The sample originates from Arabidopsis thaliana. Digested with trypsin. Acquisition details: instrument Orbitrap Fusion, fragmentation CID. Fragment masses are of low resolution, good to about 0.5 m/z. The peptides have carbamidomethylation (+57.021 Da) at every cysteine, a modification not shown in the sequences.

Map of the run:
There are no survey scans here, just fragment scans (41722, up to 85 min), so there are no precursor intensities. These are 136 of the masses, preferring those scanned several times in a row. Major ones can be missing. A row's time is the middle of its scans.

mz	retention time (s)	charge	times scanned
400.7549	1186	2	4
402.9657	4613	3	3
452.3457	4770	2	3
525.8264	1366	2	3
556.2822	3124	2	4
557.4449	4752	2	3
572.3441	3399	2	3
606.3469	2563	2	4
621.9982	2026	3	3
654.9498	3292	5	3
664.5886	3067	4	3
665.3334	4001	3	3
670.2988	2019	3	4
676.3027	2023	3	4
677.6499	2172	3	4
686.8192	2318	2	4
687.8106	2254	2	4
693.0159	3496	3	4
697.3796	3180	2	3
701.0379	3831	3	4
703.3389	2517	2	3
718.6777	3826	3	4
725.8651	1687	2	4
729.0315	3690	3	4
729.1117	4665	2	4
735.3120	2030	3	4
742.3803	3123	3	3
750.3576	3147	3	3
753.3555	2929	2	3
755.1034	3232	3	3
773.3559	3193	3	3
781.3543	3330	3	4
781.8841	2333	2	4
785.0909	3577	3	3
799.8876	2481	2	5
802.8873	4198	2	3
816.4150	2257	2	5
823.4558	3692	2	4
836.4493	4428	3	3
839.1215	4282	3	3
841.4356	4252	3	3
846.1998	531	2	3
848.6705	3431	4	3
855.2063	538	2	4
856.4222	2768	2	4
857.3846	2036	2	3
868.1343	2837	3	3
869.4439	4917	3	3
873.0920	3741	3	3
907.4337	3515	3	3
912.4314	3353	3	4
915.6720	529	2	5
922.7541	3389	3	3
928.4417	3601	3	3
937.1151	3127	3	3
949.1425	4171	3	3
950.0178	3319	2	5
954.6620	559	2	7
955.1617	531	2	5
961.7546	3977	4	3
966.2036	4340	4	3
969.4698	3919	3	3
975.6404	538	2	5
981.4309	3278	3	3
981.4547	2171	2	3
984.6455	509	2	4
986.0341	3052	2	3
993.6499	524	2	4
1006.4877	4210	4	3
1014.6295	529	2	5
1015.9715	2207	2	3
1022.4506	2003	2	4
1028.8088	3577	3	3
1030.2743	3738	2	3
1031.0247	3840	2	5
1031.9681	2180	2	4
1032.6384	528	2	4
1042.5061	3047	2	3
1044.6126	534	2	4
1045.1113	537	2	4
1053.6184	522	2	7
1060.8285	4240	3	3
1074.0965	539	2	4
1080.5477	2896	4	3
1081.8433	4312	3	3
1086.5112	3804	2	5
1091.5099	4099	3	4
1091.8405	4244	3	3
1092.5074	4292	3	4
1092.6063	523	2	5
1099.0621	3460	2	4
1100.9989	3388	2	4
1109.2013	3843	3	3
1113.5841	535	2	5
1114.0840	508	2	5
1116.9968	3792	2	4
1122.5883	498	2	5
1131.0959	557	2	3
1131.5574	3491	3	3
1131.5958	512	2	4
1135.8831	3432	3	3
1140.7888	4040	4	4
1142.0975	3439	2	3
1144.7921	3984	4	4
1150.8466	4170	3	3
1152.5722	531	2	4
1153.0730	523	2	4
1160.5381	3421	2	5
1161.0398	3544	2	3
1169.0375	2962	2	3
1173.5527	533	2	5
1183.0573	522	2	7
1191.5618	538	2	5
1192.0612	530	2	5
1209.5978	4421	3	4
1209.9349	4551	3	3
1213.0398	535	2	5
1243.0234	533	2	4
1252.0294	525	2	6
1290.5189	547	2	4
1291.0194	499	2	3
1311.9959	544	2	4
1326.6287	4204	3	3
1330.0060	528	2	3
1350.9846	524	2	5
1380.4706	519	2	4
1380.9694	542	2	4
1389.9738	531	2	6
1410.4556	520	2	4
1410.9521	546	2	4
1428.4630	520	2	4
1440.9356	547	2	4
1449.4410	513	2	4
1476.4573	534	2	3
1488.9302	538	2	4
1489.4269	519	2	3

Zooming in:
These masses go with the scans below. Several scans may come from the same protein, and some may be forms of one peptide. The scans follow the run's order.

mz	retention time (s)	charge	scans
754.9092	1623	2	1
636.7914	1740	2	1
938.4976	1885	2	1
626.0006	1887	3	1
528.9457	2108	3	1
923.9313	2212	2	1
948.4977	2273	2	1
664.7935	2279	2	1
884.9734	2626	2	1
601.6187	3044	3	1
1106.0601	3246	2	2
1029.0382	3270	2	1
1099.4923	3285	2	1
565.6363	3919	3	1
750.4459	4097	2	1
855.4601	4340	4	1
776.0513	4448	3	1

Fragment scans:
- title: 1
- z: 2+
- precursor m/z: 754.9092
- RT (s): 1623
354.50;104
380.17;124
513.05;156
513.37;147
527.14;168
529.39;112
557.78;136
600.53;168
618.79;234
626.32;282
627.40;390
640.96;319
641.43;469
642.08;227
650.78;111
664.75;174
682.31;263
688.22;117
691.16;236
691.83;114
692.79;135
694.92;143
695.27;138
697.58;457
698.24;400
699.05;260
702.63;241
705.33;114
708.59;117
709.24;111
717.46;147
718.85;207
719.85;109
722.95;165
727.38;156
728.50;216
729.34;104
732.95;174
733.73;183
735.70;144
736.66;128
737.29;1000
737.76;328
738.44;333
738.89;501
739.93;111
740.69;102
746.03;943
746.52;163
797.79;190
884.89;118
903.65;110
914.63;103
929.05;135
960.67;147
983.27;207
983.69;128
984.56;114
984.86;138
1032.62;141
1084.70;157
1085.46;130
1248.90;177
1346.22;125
ID: IRQQVSTAVTYDK - 90%
Source protein: Fe-S cluster assembly factor HCF101, chloroplastic (HCF101, Q6STH5)
Peak assignments: p-H2O^2+ 746.03 | y(12)^2+ 698.24 | y(9) or b(9) 983.27 | b(6)-NH3 695.27 | b(3)-H2O 380.17

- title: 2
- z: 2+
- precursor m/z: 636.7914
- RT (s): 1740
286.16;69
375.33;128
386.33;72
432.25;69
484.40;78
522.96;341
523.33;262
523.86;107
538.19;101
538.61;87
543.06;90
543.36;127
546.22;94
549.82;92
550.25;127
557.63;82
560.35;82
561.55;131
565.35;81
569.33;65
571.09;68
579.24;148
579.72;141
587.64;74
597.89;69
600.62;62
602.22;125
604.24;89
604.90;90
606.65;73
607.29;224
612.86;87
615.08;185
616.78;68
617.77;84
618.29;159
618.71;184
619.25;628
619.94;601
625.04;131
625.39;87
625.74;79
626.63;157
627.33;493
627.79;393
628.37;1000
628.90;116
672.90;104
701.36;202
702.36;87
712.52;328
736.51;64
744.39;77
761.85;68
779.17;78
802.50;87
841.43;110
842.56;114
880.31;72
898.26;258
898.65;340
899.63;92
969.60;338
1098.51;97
ID: SSEAGESSYLSR - 99%
Source protein: Nucleoporin-like protein (At5g20200, F4K465)
Peak assignments: p-H2O^2+ 627.33 | y(8) 898.65 | y(9) 969.60 | y(6) 712.52 | b(4) or y(3) 375.33 | b(6)-H2O 543.36 | y(7) 841.43 | y(4) 538.19 | b(11) or y(10) 1098.51 | y(8) isotope 899.63 | y(5) 625.39 | b(3)-H2O 286.16 | b(5) 432.25

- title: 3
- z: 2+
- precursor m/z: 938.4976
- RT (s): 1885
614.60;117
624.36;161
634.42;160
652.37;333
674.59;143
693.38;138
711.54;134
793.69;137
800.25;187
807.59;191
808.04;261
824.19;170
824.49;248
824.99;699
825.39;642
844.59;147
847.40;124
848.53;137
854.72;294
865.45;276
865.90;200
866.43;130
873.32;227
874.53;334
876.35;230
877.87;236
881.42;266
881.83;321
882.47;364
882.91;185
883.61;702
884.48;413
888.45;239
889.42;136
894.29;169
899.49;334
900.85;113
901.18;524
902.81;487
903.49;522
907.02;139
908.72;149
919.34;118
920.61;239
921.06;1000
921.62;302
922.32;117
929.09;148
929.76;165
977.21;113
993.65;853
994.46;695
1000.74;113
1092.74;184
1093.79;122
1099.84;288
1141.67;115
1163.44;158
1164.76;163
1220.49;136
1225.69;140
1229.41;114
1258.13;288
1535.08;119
ID: TLKEIQAVPEDEGYRK - 90%
Source protein: Probable NADH dehydrogenase [ubiquinone] 1 alpha subcomplex subunit 5, mitochondrial (At5g52840, Q9FLX7)
Peak assignments: y(8) 993.65 | b(8) 883.61 | b(8) isotope 884.48 | y(5) 652.37 | b(8)-H2O or b(15)^2+ 865.45 | y(9) or b(10)-NH3 1092.74 | p-H2O^2+ 929.76 | y(5)-H2O 634.42 | y(10) 1163.44

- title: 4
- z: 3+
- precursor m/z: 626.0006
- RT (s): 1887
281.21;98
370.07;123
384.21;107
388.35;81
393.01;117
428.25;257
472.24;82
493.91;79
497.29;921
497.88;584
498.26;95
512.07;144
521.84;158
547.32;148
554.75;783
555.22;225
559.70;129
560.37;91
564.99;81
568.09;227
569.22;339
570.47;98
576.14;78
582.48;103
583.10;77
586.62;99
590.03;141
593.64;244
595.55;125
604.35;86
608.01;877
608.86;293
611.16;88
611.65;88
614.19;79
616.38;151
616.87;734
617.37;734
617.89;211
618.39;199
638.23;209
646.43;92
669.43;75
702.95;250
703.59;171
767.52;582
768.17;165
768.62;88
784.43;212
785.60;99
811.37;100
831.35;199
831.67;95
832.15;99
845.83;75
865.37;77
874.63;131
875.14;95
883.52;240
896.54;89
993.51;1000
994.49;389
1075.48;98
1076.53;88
ID: TLKEIQAVPEDEGYRK - 99%
Source protein: Probable NADH dehydrogenase [ubiquinone] 1 alpha subcomplex subunit 5, mitochondrial (At5g52840, Q9FLX7)
Peak assignments: y(8) 993.51 | y(8)^2+ 497.29 | y(14)^3+ 554.75 | y(6) or y(13)^2+ 767.52 | y(8) isotope 994.49 | y(12)^2+ 702.95 | b(8) 883.52 | b(7) 784.43 | y(14)^2+ 831.35 | b(7)^2+ 393.01 | y(10)^2+ 582.48 | b(7) isotope 785.60 | y(11)^2+ 646.43 | y(7) 896.54 | b(4) 472.24 | b(15)^2+ 865.37

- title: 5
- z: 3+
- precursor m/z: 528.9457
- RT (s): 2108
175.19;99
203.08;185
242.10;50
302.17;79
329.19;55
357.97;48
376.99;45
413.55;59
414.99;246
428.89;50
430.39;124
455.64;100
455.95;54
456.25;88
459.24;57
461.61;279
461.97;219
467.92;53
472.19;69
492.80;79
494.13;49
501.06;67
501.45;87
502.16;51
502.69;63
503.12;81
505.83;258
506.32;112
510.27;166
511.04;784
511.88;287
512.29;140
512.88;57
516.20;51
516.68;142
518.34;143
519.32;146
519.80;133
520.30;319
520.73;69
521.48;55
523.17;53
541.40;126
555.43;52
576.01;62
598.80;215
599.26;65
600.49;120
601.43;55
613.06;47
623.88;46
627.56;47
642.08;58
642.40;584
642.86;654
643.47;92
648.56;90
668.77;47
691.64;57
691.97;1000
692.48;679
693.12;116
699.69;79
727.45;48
ID: no peptide assigned

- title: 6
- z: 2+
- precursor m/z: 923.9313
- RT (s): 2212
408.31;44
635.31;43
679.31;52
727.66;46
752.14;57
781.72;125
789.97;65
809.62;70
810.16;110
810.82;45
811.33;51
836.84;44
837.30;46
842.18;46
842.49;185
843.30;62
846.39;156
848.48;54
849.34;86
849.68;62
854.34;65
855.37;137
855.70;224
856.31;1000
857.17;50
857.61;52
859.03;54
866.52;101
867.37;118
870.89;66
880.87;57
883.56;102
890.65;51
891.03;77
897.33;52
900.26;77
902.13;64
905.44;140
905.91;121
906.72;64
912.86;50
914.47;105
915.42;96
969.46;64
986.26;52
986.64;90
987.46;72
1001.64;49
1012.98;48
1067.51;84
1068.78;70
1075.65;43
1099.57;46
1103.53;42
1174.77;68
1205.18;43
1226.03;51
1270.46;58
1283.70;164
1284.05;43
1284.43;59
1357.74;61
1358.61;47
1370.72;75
ID: GVEGFSGGGIGSPMHQSSR - 90%
Source protein: Protein MEI2-like 1 (ML1, Q8W4I9)
Peak assignments: y(7) 842.49 | y(16)^2+ 781.72 | y(9) 986.64 | b(15) 1370.72 | y(9)-NH3 969.46 | y(7) isotope 843.30 | y(14) 1357.74 | y(14) isotope 1358.61 | y(10) 1099.57

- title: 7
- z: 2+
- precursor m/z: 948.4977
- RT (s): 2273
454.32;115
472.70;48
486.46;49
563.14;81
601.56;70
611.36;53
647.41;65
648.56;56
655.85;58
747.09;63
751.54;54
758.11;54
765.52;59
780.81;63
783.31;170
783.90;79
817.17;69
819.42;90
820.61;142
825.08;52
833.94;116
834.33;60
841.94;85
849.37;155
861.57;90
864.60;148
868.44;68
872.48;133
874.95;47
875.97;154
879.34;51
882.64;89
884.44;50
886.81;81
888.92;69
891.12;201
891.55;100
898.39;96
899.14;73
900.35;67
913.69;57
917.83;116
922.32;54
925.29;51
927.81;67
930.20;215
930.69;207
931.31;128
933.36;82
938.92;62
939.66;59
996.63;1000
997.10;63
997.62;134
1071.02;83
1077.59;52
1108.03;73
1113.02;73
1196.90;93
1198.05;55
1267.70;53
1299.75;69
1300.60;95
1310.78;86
ID: EAEVGTLTVPTHSSQIAR - 90%
Source protein: Nucleoporin-like protein (At5g20200, F4K465)
Peak assignments: y(9) 996.63 | b(8)-H2O 783.31 | y(11) 1196.90 | b(17)^2+ 861.57 | b(9)-H2O or y(8)-NH3 882.64 | p-H2O^2+ 939.66 | y(11) isotope 1198.05 | y(10)-H2O 1077.59 | b(5) 486.46

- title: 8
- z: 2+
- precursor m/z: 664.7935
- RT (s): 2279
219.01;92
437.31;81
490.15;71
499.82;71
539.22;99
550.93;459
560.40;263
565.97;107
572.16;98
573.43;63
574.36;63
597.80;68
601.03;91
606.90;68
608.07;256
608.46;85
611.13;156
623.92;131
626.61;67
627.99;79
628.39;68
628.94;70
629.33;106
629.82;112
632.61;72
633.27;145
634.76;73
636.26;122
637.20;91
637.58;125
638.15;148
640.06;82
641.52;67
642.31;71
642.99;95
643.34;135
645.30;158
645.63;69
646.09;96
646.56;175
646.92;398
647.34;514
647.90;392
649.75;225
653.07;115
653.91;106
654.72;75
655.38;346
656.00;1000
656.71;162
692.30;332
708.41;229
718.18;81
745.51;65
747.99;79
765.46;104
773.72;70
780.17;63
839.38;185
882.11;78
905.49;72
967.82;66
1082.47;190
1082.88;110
ID: VFDQFDSNGDGK - 90%
Source protein: Probable calcium-binding protein CML27 (CML27, Q9LE22)
Peak assignments: p-H2O^2+ 656.00 | y(7) 692.30 | y(10) 1082.47 | y(8) or b(7) 839.38

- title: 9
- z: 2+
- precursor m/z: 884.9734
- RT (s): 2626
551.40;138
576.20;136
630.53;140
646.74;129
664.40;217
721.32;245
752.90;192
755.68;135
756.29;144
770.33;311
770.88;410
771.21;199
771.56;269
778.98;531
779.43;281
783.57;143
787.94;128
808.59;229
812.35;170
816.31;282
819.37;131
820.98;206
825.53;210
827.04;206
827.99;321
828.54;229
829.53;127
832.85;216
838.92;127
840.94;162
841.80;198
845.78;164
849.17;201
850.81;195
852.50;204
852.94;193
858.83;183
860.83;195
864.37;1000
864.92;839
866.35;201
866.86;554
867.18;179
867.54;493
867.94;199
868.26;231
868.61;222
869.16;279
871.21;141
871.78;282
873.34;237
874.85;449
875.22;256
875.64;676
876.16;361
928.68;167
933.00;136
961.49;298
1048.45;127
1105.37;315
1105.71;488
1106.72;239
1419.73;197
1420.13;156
ID: VIHNSIGSPVNSFIER - 90%
Source protein: Protein MEI2-like 1 (ML1, Q8W4I9)
Peak assignments: y(7) 864.37 | p-H2O^2+ 875.64 | y(14)^2+ 778.98 | y(10) 1105.71 | y(8) 961.49 | b(7) 721.32 | y(10) isotope 1106.72 | b(6) 664.40 | y(13) 1419.73 | b(5) 551.40 | y(9) 1048.45

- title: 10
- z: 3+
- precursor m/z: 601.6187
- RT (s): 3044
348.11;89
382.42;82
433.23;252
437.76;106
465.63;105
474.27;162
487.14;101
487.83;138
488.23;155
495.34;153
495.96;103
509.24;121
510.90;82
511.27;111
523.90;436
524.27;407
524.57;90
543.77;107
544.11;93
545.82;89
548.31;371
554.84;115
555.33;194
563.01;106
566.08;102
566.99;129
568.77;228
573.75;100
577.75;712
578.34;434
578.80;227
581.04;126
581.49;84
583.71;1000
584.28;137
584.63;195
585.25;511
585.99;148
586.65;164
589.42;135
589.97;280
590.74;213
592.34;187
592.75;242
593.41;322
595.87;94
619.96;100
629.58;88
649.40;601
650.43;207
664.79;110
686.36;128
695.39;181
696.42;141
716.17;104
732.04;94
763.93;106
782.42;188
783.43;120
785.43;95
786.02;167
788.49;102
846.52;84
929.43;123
ID: KDYEIPQFSFDGSNR - 90%
Source protein: Nucleoporin-like protein (At5g20200, F4K465)
Peak assignments: y(10)^2+ 577.75 | b(5) 649.40 | y(5) 548.31 | y(4) 433.23 | b(5) isotope 650.43 | y(7) 782.42 | y(6) 695.39 | y(8) 929.43 | y(7) isotope 783.43 | b(9)^2+ 554.84 | b(8)^2+ 511.27 | b(7)^2+ 437.76

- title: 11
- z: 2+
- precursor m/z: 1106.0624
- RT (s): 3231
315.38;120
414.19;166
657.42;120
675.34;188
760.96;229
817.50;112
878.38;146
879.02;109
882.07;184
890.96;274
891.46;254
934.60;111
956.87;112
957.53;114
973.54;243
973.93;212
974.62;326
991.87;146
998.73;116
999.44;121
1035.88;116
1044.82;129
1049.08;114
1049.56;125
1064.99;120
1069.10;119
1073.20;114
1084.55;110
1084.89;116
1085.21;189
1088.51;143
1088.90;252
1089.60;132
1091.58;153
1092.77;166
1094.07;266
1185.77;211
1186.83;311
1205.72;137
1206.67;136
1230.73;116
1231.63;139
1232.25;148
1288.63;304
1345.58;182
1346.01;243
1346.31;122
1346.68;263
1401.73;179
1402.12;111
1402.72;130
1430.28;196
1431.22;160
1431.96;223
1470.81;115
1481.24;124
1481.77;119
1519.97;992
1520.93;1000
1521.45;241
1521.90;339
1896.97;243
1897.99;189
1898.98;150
ID: TNTDFLPYNGDGFKVQVPAK - 90%
Source protein: Oxygen-evolving enhancer protein 2-1, chloroplastic (PSBP1, Q42029)
Peak assignments: y(14) isotope 1520.93 | y(14) 1519.97 | y(10) 1088.90 | b(17) 1896.97 | y(9) 973.54 | b(17) isotope 1897.99 | b(6)-NH3 675.34 | b(4)-H2O or y(4) 414.19 | b(9)-NH3 1049.56 | y(3) 315.38 | y(18)^2+ 998.73 | b(8)-H2O 934.60

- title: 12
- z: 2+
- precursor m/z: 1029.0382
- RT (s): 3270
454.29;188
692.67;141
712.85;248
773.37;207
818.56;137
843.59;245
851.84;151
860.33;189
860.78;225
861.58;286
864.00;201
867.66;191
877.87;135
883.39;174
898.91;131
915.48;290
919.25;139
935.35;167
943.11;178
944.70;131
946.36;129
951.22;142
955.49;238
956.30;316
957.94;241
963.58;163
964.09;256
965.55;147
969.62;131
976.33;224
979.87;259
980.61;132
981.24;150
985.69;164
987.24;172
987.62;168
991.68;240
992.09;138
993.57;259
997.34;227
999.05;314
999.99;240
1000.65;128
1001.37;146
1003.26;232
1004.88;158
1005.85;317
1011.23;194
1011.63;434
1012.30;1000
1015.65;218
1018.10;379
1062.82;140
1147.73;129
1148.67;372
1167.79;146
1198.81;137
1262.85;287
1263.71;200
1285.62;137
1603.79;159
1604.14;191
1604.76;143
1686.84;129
ID: GALLVNNLDSSISNQELNR - 90%
Source protein: Protein MEI2-like 1 (ML1, Q8W4I9)
Peak assignments: y(17)-H2O^2+ 956.30 | y(11) 1262.85 | y(8)-H2O 955.49 | y(6) 773.37 | y(11) isotope 1263.71 | y(7) 860.33 | b(5) 454.29 | y(14) 1603.79 | b(10)-NH3 980.61 | y(10) 1147.73 | y(18)^2+ 1000.65

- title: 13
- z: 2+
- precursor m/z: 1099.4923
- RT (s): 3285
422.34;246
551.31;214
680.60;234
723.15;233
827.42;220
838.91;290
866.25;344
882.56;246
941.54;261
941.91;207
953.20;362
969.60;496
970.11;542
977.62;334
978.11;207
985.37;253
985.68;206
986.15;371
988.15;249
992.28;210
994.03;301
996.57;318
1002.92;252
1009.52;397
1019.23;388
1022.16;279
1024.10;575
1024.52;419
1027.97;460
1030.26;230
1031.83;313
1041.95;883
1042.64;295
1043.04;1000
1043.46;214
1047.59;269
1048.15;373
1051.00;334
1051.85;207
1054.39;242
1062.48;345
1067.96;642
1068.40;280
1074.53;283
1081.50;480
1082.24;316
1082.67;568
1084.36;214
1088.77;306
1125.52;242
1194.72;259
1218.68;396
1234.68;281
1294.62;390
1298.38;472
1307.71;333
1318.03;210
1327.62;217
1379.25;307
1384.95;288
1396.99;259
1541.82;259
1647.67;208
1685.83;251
ID: M[Oxidation]IGPVDADGDGNVNFEEFQK - 90%
Source protein: Probable calcium-binding protein CML27 (CML27, Q9LE22)
Peak assignments: y(18)^2+ 969.60 | y(7) 941.54 | y(3) 422.34 | y(6) 827.42 | y(4) 551.31 | b(16) 1647.67

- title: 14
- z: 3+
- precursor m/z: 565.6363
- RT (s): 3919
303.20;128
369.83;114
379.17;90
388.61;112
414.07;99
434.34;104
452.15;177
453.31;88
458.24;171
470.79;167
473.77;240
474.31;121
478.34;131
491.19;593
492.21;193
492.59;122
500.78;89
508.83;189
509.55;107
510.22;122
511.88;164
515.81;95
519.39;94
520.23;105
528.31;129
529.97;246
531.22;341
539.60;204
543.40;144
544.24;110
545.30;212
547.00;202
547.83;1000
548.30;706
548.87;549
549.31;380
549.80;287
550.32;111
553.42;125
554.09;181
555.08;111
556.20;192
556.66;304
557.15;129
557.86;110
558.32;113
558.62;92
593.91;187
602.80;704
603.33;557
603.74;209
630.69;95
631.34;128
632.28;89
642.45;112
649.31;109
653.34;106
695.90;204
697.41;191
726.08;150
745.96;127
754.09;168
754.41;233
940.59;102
ID: STVAVNLAYTLAGMGAR - 90%
Source protein: Fe-S cluster assembly factor HCF101, chloroplastic (HCF101, Q6STH5)
Peak assignments: b(12)^2+ 602.80 | y(5) 491.19 | y(5) isotope 492.21 | b(5) 458.24 | y(15)^2+ 754.09 | y(3) 303.20 | b(13)^2+ 631.34 | y(8)^2+ 388.61 | y(4) 434.34

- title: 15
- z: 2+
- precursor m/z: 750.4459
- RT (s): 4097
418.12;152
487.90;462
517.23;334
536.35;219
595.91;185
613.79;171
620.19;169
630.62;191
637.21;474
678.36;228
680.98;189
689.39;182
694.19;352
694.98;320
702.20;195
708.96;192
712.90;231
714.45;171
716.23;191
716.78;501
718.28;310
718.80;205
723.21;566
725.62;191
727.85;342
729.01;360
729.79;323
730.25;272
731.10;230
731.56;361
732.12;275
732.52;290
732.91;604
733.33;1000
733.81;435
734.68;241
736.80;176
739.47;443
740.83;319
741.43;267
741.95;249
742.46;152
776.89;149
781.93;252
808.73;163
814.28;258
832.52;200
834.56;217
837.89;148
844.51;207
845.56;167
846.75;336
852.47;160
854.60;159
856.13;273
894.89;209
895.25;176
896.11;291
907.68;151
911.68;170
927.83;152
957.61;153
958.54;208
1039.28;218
ID: LGASTLLLTLNLDR - 90%
Source protein: tRNA uridine 5-carboxymethylaminomethyl modification enzyme C-terminal subdomain domain-containing protein (AXX17_At2g08580, A0A178VS88)
Peak assignments: y(6) 731.56 | y(13)^2+ 694.19 | y(4) 517.23 | p-H2O^2+ 741.43 | y(7) 844.51 | b(9)-H2O 852.47 | y(8) 957.61

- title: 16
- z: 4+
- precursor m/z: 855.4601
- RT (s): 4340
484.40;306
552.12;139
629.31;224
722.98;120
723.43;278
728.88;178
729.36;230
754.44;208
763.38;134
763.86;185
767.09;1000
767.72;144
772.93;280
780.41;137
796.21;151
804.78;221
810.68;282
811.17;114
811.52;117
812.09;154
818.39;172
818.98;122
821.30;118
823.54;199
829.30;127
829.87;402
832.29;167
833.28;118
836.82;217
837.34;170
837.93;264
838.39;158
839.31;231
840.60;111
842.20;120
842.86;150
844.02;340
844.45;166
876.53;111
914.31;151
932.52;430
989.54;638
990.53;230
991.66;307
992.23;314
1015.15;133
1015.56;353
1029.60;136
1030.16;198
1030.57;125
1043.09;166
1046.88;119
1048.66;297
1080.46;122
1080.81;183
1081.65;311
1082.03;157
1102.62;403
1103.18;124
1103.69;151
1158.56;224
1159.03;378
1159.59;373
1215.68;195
ID: FAAGTEAIANKLAELSEKGVTTIIGGGDSVAAVEK selected as M+1 - 65%; else other - 35%
Source protein: Phosphoglycerate kinase 1, chloroplastic (PGK1, Q9LD57), if the peptide is right
Peak assignments: y(11) 989.54 | y(10) 932.52 | y(12) 1102.62 | b(25)^3+ 829.87 | b(23)^2+ 1159.03 | b(32)^3+ 1015.56 | b(31)^3+ 991.66 | y(11) isotope 990.53 | y(13) 1215.68 | y(22)^2+ 1080.81 | y(8) 818.39

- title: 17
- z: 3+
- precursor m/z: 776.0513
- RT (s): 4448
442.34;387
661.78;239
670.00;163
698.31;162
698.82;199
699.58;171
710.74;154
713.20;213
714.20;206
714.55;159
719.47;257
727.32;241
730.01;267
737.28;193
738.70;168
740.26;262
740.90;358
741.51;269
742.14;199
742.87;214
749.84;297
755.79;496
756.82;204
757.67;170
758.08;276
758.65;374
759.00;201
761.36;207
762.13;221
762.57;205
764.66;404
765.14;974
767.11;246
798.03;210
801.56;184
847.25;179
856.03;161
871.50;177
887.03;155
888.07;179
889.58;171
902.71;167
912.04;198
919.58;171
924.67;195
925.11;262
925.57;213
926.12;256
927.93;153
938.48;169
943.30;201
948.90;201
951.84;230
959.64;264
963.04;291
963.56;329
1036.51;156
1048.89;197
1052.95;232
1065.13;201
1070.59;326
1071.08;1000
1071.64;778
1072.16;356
ID: unknown

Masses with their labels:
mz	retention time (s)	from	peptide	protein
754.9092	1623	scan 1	IRQQVSTAVTYDK	HCF101
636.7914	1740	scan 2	SSEAGESSYLSR	Nucleoporin-like protein (F4K465)
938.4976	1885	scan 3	TLKEIQAVPEDEGYRK	At5g52840
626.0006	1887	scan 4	TLKEIQAVPEDEGYRK	At5g52840
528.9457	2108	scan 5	unknown	-
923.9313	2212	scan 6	GVEGFSGGGIGSPMHQSSR	ML1
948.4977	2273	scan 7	EAEVGTLTVPTHSSQIAR	Nucleoporin-like protein (F4K465)
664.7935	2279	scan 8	VFDQFDSNGDGK	CML27
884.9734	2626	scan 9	VIHNSIGSPVNSFIER	ML1
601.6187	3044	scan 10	KDYEIPQFSFDGSNR	Nucleoporin-like protein (F4K465)
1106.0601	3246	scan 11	TNTDFLPYNGDGFKVQVPAK	PSBP1
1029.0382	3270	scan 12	GALLVNNLDSSISNQELNR	ML1
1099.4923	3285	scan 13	M[Oxidation]IGPVDADGDGNVNFEEFQK	CML27
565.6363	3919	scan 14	STVAVNLAYTLAGMGAR	HCF101
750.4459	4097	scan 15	LGASTLLLTLNLDR	tRNA uridine 5-carboxymethylaminomethyl modification enzyme C-terminal subdomain domain-containing protein (A0A178VS88)
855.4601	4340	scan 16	FAAGTEAIANKLAELSEKGVTTIIGGGDSVAAVEK selected as M+1 (uncertain)	PGK1, if the peptide is right
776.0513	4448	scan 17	unknown	-

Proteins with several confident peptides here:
- Scans 1 and 14: 2 peptides of Fe-S cluster assembly factor HCF101, chloroplastic (HCF101, Q6STH5). These scans cover residues 191-207 and 422-434 of its 532 residues.
- Scans 2, 7 and 10: 3 peptides of Nucleoporin-like protein (At5g20200, F4K465). These scans cover residues 423-434, 445-462 and 695-709 of its 762 residues.
- Scans 6, 9 and 12: 3 peptides of Protein MEI2-like 1 (ML1, Q8W4I9). These scans cover residues 302-320, 426-441 and 530-548 of its 915 residues.
- Scans 8 and 13: 2 peptides of Probable calcium-binding protein CML27 (CML27, Q9LE22). These scans cover residues 27-38 and 132-151 of its 170 residues.